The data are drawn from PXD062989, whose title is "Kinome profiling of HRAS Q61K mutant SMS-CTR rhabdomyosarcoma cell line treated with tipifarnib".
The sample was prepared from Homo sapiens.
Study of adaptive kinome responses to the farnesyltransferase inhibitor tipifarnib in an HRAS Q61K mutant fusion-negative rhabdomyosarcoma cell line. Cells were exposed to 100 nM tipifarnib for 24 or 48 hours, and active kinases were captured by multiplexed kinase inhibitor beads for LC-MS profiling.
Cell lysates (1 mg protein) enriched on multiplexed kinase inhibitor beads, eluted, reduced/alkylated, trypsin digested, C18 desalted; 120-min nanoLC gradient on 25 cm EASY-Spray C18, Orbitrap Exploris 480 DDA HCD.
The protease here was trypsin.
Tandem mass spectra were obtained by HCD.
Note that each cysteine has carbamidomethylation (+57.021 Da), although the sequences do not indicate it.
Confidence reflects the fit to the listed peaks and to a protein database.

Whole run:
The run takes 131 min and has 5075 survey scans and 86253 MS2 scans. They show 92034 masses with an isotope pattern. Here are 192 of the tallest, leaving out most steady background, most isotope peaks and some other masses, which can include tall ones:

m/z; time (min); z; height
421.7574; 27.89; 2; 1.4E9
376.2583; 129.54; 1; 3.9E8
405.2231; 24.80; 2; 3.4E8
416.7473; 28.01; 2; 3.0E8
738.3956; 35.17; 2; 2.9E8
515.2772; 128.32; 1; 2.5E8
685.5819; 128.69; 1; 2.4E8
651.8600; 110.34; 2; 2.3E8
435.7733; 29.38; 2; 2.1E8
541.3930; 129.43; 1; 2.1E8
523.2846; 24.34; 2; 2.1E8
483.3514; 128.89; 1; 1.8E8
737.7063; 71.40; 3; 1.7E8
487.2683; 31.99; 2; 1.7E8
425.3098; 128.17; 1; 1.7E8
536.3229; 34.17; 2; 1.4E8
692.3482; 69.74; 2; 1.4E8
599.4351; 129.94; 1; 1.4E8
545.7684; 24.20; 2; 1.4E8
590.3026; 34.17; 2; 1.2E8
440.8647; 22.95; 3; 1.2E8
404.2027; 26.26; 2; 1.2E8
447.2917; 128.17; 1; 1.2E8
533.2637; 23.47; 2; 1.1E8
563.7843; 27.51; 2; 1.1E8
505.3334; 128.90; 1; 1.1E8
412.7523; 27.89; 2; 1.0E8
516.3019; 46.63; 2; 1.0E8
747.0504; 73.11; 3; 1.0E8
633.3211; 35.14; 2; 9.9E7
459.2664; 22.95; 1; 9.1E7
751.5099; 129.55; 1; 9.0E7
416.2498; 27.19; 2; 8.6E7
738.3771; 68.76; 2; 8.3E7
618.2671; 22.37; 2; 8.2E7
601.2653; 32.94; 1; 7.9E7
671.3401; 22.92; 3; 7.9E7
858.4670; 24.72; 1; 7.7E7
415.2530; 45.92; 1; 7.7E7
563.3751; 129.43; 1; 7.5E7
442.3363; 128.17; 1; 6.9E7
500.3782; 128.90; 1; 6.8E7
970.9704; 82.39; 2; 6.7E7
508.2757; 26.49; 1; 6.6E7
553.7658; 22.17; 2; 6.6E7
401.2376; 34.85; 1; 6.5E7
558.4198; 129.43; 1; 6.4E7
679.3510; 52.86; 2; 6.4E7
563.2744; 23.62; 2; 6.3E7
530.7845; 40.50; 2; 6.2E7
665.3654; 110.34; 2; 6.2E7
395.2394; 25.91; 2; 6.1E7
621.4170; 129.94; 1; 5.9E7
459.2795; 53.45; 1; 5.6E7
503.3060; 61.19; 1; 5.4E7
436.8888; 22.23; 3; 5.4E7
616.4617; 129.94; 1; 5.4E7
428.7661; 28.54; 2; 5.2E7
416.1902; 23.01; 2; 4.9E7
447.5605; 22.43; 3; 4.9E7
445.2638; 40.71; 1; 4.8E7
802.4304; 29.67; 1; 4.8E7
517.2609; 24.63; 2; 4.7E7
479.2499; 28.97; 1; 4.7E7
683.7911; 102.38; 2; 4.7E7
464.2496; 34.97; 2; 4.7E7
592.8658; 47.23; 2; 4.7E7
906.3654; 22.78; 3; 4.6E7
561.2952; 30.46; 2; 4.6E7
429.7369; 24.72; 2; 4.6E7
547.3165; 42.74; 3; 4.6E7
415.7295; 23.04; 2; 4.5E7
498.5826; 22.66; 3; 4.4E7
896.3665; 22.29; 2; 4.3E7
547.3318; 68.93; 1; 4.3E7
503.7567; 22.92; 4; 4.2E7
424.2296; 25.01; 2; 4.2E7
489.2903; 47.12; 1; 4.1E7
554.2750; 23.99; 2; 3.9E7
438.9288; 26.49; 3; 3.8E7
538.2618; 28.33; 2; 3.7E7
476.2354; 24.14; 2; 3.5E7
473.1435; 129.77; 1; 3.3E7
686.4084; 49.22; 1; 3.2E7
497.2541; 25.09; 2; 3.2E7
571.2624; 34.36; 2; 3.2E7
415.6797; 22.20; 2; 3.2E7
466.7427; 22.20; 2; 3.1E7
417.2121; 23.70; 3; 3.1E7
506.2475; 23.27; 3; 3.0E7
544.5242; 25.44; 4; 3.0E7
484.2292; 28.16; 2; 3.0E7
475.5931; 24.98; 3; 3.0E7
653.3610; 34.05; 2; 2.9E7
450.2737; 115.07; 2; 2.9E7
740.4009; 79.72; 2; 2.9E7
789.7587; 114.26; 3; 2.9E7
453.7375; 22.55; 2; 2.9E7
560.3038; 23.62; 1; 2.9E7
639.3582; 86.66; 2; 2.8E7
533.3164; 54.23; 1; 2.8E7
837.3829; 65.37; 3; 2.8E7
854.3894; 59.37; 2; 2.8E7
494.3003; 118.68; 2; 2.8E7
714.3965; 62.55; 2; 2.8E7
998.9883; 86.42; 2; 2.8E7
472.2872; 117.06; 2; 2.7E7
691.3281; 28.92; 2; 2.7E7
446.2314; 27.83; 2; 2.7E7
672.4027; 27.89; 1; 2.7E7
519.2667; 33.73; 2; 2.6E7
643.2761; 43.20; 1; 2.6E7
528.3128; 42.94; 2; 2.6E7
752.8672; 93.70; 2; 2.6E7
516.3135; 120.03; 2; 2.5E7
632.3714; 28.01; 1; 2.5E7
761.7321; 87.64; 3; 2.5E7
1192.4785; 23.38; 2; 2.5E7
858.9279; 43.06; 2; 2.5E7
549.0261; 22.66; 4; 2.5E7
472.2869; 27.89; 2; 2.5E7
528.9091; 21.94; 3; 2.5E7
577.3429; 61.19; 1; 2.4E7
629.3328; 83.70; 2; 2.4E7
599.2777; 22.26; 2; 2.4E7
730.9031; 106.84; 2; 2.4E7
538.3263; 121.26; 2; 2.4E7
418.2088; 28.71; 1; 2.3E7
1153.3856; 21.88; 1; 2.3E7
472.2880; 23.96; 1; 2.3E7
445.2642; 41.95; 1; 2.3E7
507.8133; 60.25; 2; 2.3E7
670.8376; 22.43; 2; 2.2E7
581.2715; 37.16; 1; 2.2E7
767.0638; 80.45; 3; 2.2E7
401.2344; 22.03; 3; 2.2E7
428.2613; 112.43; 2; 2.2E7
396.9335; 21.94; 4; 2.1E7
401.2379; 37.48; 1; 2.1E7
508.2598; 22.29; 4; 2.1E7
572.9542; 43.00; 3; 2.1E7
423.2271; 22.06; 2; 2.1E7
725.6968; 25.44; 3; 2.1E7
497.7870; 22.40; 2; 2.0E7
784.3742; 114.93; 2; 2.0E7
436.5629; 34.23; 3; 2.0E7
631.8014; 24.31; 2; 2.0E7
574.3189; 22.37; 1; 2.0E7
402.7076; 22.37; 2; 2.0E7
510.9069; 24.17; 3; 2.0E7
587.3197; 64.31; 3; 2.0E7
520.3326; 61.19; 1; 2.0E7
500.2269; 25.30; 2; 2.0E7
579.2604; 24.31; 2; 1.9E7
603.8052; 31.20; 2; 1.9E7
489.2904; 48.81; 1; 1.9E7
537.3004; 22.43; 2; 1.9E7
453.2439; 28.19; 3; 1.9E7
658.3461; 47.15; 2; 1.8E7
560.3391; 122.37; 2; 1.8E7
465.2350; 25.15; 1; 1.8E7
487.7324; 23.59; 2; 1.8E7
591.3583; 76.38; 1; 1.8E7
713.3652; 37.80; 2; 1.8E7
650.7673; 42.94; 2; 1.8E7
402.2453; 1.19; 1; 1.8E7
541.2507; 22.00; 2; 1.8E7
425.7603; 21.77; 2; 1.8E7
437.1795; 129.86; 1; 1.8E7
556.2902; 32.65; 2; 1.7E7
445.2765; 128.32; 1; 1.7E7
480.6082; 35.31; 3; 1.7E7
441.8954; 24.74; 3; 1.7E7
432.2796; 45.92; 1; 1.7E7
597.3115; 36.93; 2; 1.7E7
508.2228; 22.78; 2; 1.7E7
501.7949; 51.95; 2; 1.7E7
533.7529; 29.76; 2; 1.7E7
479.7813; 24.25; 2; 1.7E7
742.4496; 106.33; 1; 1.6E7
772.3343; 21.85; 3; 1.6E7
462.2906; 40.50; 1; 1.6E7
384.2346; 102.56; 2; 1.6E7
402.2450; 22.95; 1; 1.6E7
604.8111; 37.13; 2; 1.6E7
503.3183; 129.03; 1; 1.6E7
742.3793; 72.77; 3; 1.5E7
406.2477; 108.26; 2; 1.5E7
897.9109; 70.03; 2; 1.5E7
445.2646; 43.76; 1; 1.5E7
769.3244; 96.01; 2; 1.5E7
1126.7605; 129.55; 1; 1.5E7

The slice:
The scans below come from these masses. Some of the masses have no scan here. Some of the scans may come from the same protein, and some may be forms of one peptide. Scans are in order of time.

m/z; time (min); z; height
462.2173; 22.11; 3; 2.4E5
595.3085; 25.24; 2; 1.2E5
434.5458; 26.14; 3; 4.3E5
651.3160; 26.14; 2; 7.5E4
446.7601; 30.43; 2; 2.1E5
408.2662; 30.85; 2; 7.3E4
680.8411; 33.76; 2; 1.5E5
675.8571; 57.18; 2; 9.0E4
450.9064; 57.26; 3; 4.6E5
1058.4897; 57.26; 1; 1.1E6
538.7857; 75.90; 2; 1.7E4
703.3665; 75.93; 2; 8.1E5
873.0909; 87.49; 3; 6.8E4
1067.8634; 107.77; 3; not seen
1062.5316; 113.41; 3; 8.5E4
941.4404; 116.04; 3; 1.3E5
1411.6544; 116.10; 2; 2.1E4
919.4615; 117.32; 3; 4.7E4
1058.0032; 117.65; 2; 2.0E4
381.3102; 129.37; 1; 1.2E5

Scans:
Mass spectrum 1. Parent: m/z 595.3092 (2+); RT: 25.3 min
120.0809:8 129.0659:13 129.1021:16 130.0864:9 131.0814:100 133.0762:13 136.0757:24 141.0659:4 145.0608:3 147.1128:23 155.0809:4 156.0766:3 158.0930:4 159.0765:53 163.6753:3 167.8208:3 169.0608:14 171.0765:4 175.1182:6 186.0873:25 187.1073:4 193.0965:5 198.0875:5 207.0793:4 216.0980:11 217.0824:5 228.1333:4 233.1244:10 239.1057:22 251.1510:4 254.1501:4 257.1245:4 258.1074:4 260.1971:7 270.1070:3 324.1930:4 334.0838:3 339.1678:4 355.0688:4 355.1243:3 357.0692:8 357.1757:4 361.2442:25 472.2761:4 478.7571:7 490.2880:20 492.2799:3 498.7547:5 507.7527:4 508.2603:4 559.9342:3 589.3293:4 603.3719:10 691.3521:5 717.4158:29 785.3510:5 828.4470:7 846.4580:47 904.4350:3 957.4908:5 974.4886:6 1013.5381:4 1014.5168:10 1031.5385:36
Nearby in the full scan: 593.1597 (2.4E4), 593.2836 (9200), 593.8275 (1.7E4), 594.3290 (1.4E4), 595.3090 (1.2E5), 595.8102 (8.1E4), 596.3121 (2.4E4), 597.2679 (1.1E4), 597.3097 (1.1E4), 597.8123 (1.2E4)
Candidates:
#1 SAGQENLETLK | 99%
Protein: Nestin (NES, P48681)
Ion assignments: 147.1128 is y1 | 260.1971 is y2 | 361.2442 is y3 | 490.2880 is y4 | 603.3719 is y5 | 717.4158 is y6 | 846.4580 is y7 | 1031.5385 is y9 | 159.0765 is b2 | 216.0980 is b3 | 129.1021 is y1-H2O | 130.0864 is y1-NH3 | 472.2761 is y4-H2O | 828.4470 is y7-H2O | 957.4908 is y8-NH3 | 478.7571 is y8-H2O++ | 1014.5168 is y9-NH3 | 141.0659 is b2-H2O | 198.0875 is b3-H2O | 131.0814 is a2 | 129.0659 is internal AG | 158.0930 is internal GQ-CO | 186.0873 is internal GQ | 228.1333 is internal NL | 257.1245 is internal AGQ | 258.1074 is internal QE | 339.1678 is internal ENL-H2O | 357.1757 is internal ENL

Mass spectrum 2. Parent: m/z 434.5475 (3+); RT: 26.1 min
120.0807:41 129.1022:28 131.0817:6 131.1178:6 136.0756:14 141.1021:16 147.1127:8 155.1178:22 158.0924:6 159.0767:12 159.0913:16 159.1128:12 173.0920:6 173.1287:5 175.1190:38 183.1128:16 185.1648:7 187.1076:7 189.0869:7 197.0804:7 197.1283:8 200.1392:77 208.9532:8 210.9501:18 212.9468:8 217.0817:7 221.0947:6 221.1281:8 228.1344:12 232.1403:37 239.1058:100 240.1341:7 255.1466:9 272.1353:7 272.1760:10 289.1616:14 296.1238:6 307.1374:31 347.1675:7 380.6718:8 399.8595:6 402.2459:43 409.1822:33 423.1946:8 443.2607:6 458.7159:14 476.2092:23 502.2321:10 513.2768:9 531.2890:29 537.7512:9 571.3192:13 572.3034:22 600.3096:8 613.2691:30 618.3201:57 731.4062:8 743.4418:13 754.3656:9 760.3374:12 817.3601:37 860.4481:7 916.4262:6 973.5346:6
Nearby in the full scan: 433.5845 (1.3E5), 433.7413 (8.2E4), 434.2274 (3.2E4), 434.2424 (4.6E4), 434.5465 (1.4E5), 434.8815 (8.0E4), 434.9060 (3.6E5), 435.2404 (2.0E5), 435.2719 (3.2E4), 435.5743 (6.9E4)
Candidates:
#1 NIASVGFHEDGR | 99%
Protein: Target of rapamycin complex subunit LST8 (MLST8, Q9BVC4)
Ion assignments: 175.1190 is y1 | 232.1403 is y2 | 347.1675 is y3 | 476.2092 is y4 | 613.2691 is y5 | 307.1374 is y5++ | 760.3374 is y6 | 380.6718 is y6++ | 817.3601 is y7 | 409.1822 is y7++ | 916.4262 is y8 | 458.7159 is y8++ | 502.2321 is y9++ | 537.7512 is y10++ | 228.1344 is b2 | 158.0924 is y1-NH3 | 200.1392 is a2 | 120.0807 is immonium F
Further peaks fit a co-eluting peptide: NSKIEISELNR, charge 3, m/z 434.91; its peaks: 289.1616 is y2 | 402.2459 is y3 | 443.2607 is b4 | 531.2890 is y4 | 572.3034 is b5 | 618.3201 is y5 | 731.4062 is y6 | 860.4481 is y7 | 973.5346 is y8

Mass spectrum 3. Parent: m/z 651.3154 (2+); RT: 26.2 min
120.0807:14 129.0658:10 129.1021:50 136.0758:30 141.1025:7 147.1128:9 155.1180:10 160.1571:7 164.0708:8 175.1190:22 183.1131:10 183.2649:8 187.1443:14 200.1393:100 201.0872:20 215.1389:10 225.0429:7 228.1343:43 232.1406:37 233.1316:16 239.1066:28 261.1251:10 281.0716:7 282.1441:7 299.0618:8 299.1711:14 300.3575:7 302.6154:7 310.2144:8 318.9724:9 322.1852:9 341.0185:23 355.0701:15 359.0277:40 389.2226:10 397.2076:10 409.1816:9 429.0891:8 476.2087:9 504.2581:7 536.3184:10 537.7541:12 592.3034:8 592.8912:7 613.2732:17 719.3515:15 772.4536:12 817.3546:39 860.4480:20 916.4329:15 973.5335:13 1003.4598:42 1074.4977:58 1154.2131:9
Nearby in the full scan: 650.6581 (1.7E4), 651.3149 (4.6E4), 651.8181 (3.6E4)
The same neutral mass as scan 2, at another charge and at about the same time. The peaks in common include scan 2's y1, y2, y4, y5, y7, y7++, y8 and y10++.
Candidates:
#1 NIASVGFHEDGR | 99%
Protein: Target of rapamycin complex subunit LST8 (MLST8, Q9BVC4)
Ion assignments: 175.1190 is y1 | 232.1406 is y2 | 476.2087 is y4 | 613.2732 is y5 | 817.3546 is y7 | 409.1816 is y7++ | 916.4329 is y8 | 1003.4598 is y9 | 1074.4977 is y10 | 537.7541 is y10++ | 228.1343 is b2 | 299.1711 is b3 | 282.1441 is b3-NH3 | 200.1393 is a2 | 120.0807 is immonium F

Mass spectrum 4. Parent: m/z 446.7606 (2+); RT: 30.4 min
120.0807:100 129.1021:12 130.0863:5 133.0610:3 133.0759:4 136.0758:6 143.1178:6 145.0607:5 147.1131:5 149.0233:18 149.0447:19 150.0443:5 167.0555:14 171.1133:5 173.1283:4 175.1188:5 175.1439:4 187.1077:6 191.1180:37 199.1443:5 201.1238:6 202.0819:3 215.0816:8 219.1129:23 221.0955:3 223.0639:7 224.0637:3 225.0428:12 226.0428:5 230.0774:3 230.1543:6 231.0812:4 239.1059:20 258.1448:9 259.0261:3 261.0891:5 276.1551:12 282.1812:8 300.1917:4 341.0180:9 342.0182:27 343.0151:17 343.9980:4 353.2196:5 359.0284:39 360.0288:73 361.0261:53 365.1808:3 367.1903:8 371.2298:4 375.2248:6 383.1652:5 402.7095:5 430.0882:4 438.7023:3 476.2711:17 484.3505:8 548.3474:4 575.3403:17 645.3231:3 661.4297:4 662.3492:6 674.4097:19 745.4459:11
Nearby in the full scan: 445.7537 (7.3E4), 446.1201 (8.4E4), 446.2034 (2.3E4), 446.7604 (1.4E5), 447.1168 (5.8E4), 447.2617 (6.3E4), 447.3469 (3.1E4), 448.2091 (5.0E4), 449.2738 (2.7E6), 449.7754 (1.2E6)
Candidates:
#1 FAVVTVEK | 99%
Protein: Serine/threonine-protein kinase Nek9 (NEK9, Q8TD19)
Ion assignments: 147.1131 is y1 | 276.1551 is y2 | 375.2248 is y3 | 476.2711 is y4 | 575.3403 is y5 | 674.4097 is y6 | 745.4459 is y7 | 219.1129 is b2 | 129.1021 is y1-H2O | 130.0863 is y1-NH3 | 258.1448 is y2-H2O | 191.1180 is a2 | 282.1812 is internal VVT-H2O | 300.1917 is internal VVT | 371.2298 is internal AVVT | 120.0807 is immonium F

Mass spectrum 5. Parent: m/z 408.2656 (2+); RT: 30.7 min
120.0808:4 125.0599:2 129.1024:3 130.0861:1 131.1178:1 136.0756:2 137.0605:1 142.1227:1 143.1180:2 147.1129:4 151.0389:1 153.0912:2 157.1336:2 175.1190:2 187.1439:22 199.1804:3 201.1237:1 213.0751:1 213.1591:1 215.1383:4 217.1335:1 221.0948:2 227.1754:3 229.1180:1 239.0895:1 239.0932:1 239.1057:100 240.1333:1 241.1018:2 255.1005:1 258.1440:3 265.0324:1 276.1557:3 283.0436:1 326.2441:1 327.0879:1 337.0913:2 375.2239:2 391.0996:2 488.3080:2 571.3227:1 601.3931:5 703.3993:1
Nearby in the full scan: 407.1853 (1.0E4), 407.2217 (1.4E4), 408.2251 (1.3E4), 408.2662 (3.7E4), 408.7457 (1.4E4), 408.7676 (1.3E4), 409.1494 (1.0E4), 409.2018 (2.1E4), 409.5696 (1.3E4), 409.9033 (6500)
Candidates:
#1 TILIVEK | 85%
#2 anything else | 15%
Protein: Serine/threonine-protein kinase Nek9 (NEK9, Q8TD19)
Ion assignments: 147.1129 is y1 | 276.1557 is y2 | 375.2239 is y3 | 488.3080 is y4 | 601.3931 is y5 | 215.1383 is b2 | 129.1024 is y1-H2O | 130.0861 is y1-NH3 | 258.1440 is y2-H2O | 187.1439 is a2 | 326.2441 is internal LIV

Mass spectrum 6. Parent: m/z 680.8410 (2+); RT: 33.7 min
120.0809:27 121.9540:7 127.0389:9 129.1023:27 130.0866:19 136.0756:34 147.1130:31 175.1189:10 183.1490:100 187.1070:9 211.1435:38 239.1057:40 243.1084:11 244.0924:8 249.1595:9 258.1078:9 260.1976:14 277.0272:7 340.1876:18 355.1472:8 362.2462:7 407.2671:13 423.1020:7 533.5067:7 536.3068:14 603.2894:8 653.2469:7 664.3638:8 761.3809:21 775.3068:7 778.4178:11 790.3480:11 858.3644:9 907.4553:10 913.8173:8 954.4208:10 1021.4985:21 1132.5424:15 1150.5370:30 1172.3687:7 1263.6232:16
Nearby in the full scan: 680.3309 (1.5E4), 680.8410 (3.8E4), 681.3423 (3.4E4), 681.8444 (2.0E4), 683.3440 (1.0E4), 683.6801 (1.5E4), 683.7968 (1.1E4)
Candidates:
#1 PLENENQEFLK | 99%
Protein: Nestin (NES, P48681)
Ion assignments: 147.1130 is y1 | 260.1976 is y2 | 407.2671 is y3 | 536.3068 is y4 | 664.3638 is y5 | 778.4178 is y6 | 907.4553 is y7 | 1021.4985 is y8 | 1150.5370 is y9 | 1263.6232 is y10 | 211.1435 is b2 | 340.1876 is b3 | 954.4208 is b8 | 129.1023 is y1-H2O | 130.0866 is y1-NH3 | 761.3809 is y6-NH3 | 1132.5424 is y9-H2O | 183.1490 is a2 | 243.1084 is internal NQ | 244.0924 is internal EN | 258.1078 is internal QE | 120.0809 is immonium F

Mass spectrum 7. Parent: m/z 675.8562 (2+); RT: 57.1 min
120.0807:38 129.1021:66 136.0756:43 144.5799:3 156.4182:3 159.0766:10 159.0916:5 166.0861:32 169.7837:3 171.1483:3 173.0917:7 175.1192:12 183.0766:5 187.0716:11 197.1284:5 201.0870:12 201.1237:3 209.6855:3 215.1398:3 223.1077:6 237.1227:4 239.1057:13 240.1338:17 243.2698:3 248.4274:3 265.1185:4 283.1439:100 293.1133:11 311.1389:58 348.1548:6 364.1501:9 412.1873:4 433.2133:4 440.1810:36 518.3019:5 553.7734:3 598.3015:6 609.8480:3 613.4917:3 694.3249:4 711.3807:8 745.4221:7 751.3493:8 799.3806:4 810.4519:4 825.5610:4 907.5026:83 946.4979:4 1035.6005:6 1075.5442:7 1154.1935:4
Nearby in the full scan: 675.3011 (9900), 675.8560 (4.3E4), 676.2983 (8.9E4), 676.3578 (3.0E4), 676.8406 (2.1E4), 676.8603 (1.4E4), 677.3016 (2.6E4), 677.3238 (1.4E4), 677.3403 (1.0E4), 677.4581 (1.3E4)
Candidates:
#1 DAEKPVLFFER | 99%
Protein: Deoxycytidine kinase (DCK, P27707)
Ion assignments: 175.1192 is y1 | 598.3015 is y4 | 711.3807 is y5 | 810.4519 is y6 | 907.5026 is y7 | 1035.6005 is y8 | 518.3019 is y8++ | 187.0716 is b2 | 159.0766 is a2 | 120.0807 is immonium F

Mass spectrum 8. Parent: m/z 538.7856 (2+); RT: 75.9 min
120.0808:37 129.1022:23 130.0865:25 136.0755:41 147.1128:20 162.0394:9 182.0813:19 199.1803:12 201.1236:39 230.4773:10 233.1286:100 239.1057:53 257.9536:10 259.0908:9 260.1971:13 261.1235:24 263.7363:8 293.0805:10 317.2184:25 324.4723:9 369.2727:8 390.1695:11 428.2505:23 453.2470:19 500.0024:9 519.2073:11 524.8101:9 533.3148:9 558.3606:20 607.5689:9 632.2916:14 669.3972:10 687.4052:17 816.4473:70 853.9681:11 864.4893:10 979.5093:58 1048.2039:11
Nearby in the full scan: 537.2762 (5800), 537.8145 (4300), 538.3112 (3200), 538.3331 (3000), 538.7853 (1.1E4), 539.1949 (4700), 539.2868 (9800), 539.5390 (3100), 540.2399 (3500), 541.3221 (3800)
Candidates:
#1 PYEELQGLK | 99%
Protein: Serine/threonine-protein kinase Nek9 (NEK9, Q8TD19)
Ion assignments: 147.1128 is y1 | 260.1971 is y2 | 317.2184 is y3 | 558.3606 is y5 | 687.4052 is y6 | 816.4473 is y7 | 979.5093 is y8 | 261.1235 is b2 | 390.1695 is b3 | 519.2073 is b4 | 632.2916 is b5 | 129.1022 is y1-H2O | 130.0865 is y1-NH3 | 428.2505 is y4-NH3 | 669.3972 is y6-H2O | 233.1286 is a2 | 259.0908 is internal EE | 136.0755 is immonium Y

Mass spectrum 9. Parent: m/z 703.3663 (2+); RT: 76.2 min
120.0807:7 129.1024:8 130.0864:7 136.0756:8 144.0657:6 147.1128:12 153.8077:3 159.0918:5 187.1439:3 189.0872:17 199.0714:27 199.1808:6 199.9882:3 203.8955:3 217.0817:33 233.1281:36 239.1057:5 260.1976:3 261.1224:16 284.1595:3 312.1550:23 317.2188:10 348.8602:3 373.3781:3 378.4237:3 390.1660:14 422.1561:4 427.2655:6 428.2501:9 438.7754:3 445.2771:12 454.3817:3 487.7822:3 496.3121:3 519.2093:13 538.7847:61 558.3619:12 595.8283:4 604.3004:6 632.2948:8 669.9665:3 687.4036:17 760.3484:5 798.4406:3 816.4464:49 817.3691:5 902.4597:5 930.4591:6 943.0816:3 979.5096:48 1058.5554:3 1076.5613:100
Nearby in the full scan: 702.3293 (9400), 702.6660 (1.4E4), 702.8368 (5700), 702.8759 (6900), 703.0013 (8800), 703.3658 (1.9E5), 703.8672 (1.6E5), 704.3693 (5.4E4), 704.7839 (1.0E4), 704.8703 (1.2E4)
Relative to scan 8, the neutral mass is about 329.16 Da heavier. The two peak together, so the shorter may have broken off the longer in the ion source. Shared peaks include scan 8's y1, y2, y3, y5, y6, y7 and y8.
Candidates:
#1 DTLPYEELQGLK | 99%
Protein: Serine/threonine-protein kinase Nek9 (NEK9, Q8TD19)
Ion assignments: 147.1128 is y1 | 260.1976 is y2 | 317.2188 is y3 | 445.2771 is y4 | 558.3619 is y5 | 687.4036 is y6 | 816.4464 is y7 | 979.5096 is y8 | 1076.5613 is y9 | 538.7847 is y9++ | 217.0817 is b2 | 129.1024 is y1-H2O | 130.0864 is y1-NH3 | 427.2655 is y4-H2O | 428.2501 is y4-NH3 | 798.4406 is y7-H2O | 1058.5554 is y9-H2O | 199.0714 is b2-H2O | 312.1550 is b3-H2O | 189.0872 is a2 | 233.1281 is internal PY-CO | 261.1224 is internal PY | 390.1660 is internal PYE | 422.1561 is internal YEE | 519.2093 is internal PYEE | 632.2948 is internal PYEEL | 760.3484 is internal PYEELQ | 136.0756 is immonium Y

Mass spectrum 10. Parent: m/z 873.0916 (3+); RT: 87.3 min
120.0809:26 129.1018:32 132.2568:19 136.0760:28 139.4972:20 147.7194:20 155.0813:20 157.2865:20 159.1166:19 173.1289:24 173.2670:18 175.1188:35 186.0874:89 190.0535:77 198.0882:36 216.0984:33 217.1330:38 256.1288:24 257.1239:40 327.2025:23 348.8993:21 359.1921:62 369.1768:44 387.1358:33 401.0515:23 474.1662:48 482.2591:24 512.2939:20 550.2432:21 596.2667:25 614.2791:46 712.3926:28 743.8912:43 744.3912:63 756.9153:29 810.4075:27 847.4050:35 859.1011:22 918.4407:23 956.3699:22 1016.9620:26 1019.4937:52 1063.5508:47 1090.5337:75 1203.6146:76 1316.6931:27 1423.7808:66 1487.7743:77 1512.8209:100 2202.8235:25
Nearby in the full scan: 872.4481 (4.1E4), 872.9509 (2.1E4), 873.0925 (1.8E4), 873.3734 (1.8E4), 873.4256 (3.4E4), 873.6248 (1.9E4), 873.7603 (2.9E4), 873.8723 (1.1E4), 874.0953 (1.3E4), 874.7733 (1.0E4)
Candidates:
#1 [Acetyl]-M[Oxidation]NTSPGTVGSDPVILATAGYDHTVR | 90%
Protein: Target of rapamycin complex subunit LST8 (MLST8, Q9BVC4)
Ion assignments: 175.1188 is y1 | 512.2939 is y4 | 847.4050 is y7 | 918.4407 is y8 | 1019.4937 is y9 | 1090.5337 is y10 | 1203.6146 is y11 | 1316.6931 is y12 | 1512.8209 is y14 | 756.9153 is y14++ | 1063.5508 is y21++ | 190.0535 is b1 | 387.1358 is b3-H2O | 474.1662 is b4-H2O | 256.1288 is internal PGT | 136.0760 is immonium Y

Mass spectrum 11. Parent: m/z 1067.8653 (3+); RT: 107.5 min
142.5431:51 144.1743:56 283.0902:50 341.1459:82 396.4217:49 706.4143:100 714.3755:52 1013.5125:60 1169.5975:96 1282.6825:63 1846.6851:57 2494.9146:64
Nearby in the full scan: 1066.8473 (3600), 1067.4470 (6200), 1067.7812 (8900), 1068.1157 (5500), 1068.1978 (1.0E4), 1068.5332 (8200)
Candidates:
#1 VPGPLEIPSGM[Oxidation]EDAGPGADIIGVNGQGPNLEGK | 60%
#2 anything else | 40%
Protein: Nestin (NES, P48681), if the peptide is right
Ion assignments: 714.3755 is y7 | 1013.5125 is y10 | 1169.5975 is y12 | 1282.6825 is y13 | 706.4143 is b7 | 341.1459 is internal DAGP

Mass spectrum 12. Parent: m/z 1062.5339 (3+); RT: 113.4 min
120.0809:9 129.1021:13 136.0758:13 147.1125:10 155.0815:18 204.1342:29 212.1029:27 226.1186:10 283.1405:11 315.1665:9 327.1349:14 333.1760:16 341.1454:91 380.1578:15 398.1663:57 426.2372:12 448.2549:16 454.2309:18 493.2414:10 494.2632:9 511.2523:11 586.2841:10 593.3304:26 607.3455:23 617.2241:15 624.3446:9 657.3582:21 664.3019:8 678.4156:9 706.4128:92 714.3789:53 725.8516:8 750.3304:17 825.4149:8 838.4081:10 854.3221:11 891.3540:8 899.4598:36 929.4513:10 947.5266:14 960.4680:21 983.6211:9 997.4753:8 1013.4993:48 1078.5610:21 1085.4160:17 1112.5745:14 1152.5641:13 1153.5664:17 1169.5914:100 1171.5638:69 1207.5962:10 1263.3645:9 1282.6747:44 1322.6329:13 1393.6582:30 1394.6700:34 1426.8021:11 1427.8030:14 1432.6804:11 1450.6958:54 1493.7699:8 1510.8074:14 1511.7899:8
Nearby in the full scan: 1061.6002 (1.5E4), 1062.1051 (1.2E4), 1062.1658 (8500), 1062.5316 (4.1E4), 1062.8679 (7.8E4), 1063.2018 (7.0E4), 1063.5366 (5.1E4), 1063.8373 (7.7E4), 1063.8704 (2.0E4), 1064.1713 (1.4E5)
Candidates:
#1 VPGPLEIPSGMEDAGPGADIIGVNGQGPNLEGK | 99%
Protein: Nestin (NES, P48681)
Ion assignments: 147.1125 is y1 | 204.1342 is y2 | 333.1760 is y3 | 657.3582 is y6 | 714.3789 is y7 | 899.4598 is y9 | 1013.4993 is y10 | 1112.5745 is y11 | 1169.5914 is y12 | 1282.6747 is y13 | 593.3304 is b6 | 706.4128 is b7 | 947.5266 is b10 | 1078.5610 is b11 | 1207.5962 is b12 | 1322.6329 is b13 | 1393.6582 is b14 | 1450.6958 is b15 | 129.1021 is y1-H2O | 315.1665 is y3-H2O | 825.4149 is y8-NH3 | 1152.5641 is y12-NH3 | 1493.7699 is y15-NH3 | 1432.6804 is b15-H2O | 678.4156 is a7 | 155.0815 is internal PG | 212.1029 is internal PN | 226.1186 is internal AGP | 283.1405 is internal QGP | 341.1454 is internal DAGP | 454.2309 is internal PNLE | 494.2632 is internal PGPLE | 511.2523 is internal PNLEG | 607.3455 is internal PGPLEI | 617.2241 is internal PSGMED | 1153.5664 is y12-NH3 iso1 | 1394.6700 is b14 iso1

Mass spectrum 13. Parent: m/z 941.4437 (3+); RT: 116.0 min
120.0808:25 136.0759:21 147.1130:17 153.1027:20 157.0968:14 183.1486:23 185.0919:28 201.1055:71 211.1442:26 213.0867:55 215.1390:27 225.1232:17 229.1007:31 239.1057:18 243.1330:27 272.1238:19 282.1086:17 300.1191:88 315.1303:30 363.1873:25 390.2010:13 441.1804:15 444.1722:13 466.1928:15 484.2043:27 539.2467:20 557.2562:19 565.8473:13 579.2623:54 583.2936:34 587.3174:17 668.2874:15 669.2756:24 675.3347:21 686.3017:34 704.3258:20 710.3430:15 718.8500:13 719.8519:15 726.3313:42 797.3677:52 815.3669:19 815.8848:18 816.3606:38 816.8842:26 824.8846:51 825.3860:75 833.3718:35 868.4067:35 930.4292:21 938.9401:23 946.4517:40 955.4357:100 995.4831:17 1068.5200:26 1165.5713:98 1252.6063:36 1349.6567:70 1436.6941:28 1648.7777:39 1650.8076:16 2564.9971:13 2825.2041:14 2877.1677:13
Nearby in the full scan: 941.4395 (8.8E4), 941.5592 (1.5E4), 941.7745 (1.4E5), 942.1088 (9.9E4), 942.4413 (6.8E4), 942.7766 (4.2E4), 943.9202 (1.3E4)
Candidates:
#1 ELENAEFIPMPDSPSPLSAAFSESEK | 99%
Protein: Serine/threonine-protein kinase Nek9 (NEK9, Q8TD19)
Ion assignments: 147.1130 is y1 | 363.1873 is y3 | 579.2623 is y5 | 726.3313 is y6 | 797.3677 is y7 | 868.4067 is y8 | 955.4357 is y9 | 1068.5200 is y10 | 1165.5713 is y11 | 583.2936 is y11++ | 1252.6063 is y12 | 1349.6567 is y13 | 675.3347 is y13++ | 1436.6941 is y14 | 718.8500 is y14++ | 1648.7777 is y16 | 824.8846 is y16++ | 938.9401 is y18++ | 995.4831 is y19++ | 243.1330 is b2 | 557.2562 is b5 | 686.3017 is b6 | 833.3718 is b7 | 946.4517 is b8 | 710.3430 is y14-NH3++ | 815.8848 is y16-H2O++ | 930.4292 is y18-NH3++ | 225.1232 is b2-H2O | 539.2467 is b5-H2O | 668.2874 is b6-H2O | 669.2756 is b6-NH3 | 815.3669 is b7-H2O | 215.1390 is a2 | 157.0968 is internal SP-CO | 183.1486 is internal IP-CO | 185.0919 is internal SP | 201.1055 is internal PM-CO | 211.1442 is internal IP | 213.0867 is internal PD | 229.1007 is internal PM | 272.1238 is internal SPS | 282.1086 is internal PDS-H2O | 300.1191 is internal PDS | 315.1303 is internal ENA | 390.2010 is internal EFI | 441.1804 is internal PMPD | 444.1722 is internal ENAE | 484.2043 is internal PDSPS | 587.3174 is internal PLSAAF | 120.0808 is immonium F | 825.3860 is y16++ iso1

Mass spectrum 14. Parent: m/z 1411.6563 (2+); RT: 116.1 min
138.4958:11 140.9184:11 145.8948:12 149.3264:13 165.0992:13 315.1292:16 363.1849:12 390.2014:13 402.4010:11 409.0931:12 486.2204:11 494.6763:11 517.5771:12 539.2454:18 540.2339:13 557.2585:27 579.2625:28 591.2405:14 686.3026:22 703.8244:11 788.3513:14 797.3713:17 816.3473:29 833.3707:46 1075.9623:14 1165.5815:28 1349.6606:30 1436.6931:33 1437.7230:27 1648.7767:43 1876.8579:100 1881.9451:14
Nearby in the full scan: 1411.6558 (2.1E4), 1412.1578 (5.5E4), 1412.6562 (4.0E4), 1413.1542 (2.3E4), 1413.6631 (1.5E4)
The same neutral mass as scan 13, at another charge and at about the same time. Recurring here: that scan's b7, y3, y5, y7, y11, y13, y14 and y16.
Candidates:
#1 ELENAEFIPMPDSPSPLSAAFSESEK | 90%
Protein: Serine/threonine-protein kinase Nek9 (NEK9, Q8TD19)
Ion assignments: 363.1849 is y3 | 579.2625 is y5 | 797.3713 is y7 | 1165.5815 is y11 | 1349.6606 is y13 | 1436.6931 is y14 | 1648.7767 is y16 | 1876.8579 is y18 | 486.2204 is b4 | 557.2585 is b5 | 686.3026 is b6 | 833.3707 is b7 | 539.2454 is b5-H2O | 540.2339 is b5-NH3 | 816.3473 is b7-NH3 | 315.1292 is internal ENA | 390.2014 is internal EFI

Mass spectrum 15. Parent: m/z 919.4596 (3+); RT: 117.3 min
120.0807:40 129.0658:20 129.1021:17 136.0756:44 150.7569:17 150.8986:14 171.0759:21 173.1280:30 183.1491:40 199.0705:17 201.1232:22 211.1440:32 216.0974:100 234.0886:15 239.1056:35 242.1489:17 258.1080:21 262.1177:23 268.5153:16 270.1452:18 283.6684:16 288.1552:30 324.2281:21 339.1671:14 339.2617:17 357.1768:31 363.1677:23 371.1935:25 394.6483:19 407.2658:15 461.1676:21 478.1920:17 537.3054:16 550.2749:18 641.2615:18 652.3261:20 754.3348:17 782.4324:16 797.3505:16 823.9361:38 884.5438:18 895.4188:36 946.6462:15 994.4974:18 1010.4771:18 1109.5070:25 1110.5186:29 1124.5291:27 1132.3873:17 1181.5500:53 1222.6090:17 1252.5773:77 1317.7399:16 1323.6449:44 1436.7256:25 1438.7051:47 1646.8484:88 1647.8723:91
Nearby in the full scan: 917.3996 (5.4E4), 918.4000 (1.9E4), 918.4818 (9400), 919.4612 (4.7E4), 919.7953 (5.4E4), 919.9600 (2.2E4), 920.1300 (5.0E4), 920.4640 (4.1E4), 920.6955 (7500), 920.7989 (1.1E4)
Candidates:
#1 TNFDYLQEVPILTLDVNEDFKDK | 99%
Protein: Deoxycytidine kinase (DCK, P27707)
Ion assignments: 537.3054 is y4 | 652.3261 is y5 | 895.4188 is y7 | 994.4974 is y8 | 1109.5070 is y9 | 1222.6090 is y10 | 1323.6449 is y11 | 1436.7256 is y12 | 1646.8484 is y14 | 823.9361 is y14++ | 216.0974 is b2 | 363.1677 is b3 | 478.1920 is b4 | 641.2615 is b5 | 754.3348 is b6 | 1110.5186 is b9 | 1647.8723 is b14 | 129.1021 is y1-H2O | 199.0705 is b2-NH3 | 461.1676 is b4-NH3 | 183.1491 is internal PI-CO | 211.1440 is internal PI | 242.1489 is internal LQ | 258.1080 is internal QE | 262.1177 is internal NF | 324.2281 is internal PIL | 339.1671 is internal QEV-H2O | 357.1768 is internal QEV | 371.1935 is internal LQE | 120.0807 is immonium F | 136.0756 is immonium Y

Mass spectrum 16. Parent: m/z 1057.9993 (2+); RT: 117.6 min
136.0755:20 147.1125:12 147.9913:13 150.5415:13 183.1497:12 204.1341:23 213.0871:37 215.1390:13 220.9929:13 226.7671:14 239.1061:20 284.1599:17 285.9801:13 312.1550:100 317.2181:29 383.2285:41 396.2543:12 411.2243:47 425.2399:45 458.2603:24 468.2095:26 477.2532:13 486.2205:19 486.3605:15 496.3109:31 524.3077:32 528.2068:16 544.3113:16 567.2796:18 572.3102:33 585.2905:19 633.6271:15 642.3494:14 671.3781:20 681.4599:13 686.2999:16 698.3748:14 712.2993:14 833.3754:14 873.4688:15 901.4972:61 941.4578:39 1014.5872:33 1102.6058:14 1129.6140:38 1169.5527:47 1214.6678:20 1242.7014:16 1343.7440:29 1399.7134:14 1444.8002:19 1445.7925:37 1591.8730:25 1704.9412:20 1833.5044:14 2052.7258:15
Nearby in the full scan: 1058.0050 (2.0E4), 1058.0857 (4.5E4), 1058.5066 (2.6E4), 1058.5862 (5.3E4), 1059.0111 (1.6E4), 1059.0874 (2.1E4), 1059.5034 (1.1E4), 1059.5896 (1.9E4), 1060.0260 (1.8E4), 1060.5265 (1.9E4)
Compared with scan 14, the neutral mass is about 707.31 Da lighter. Shared peaks include that scan's b4, b6 and b7. Shifted by that mass: that scan's y11 to 458.2603 (y5 here), y13 to 642.3494 (y7 here), y16 to 941.4578 (y10 here), y18 to 1169.5527 (y12 here).
Candidates:
#1 ELENAEFIPMPDSPSPLSAA | 90%
Protein: Serine/threonine-protein kinase Nek9 (NEK9, Q8TD19)
Ion assignments: 458.2603 is y5 | 642.3494 is y7 | 941.4578 is y10 | 1169.5527 is y12 | 486.2205 is b4 | 686.2999 is b6 | 833.3754 is b7 | 468.2095 is b4-H2O | 215.1390 is a2

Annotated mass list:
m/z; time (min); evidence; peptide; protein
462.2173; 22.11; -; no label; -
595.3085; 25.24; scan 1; SAGQENLETLK; NES
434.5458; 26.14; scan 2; NIASVGFHEDGR; MLST8
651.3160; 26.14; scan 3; NIASVGFHEDGR; MLST8
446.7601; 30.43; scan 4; FAVVTVEK; NEK9
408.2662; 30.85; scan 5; TILIVEK; NEK9
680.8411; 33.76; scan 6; PLENENQEFLK; NES
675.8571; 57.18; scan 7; DAEKPVLFFER; DCK
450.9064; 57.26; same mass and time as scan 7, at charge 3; DAEKPVLFFER; DCK
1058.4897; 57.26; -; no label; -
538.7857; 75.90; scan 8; PYEELQGLK; NEK9
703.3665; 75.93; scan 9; DTLPYEELQGLK; NEK9
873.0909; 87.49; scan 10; [Acetyl]-M[Oxidation]NTSPGTVGSDPVILATAGYDHTVR; MLST8
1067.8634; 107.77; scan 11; VPGPLEIPSGM[Oxidation]EDAGPGADIIGVNGQGPNLEGK (uncertain); NES, if the peptide is right
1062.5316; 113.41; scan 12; VPGPLEIPSGMEDAGPGADIIGVNGQGPNLEGK; NES
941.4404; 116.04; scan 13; ELENAEFIPMPDSPSPLSAAFSESEK; NEK9
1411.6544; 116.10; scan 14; ELENAEFIPMPDSPSPLSAAFSESEK; NEK9
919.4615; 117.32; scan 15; TNFDYLQEVPILTLDVNEDFKDK; DCK
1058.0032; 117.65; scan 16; ELENAEFIPMPDSPSPLSAA; NEK9
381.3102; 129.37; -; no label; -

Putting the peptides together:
- Scans 1, 6 and 12: 3 peptides of Nestin (NES, P48681). These scans cover residues 798-808, 831-841 and 1513-1545 of its 1621 residues. Scan 11 may belong here too.
- Scans 2, 3 and 10: 2 peptides of Target of rapamycin complex subunit LST8 (MLST8, Q9BVC4). These scans cover residues 1-25 and 87-98 of its 326 residues.
- Scans 4, 5, 8, 9, 13, 14 and 16: 6 peptides of Serine/threonine-protein kinase Nek9 (NEK9, Q8TD19). These scans cover residues 381-388, 720-726 and 815-852 of its 979 residues.
- Scans 7 and 15: 2 peptides of Deoxycytidine kinase (DCK, P27707). These scans cover residues 118-128 and 223-245 of its 260 residues.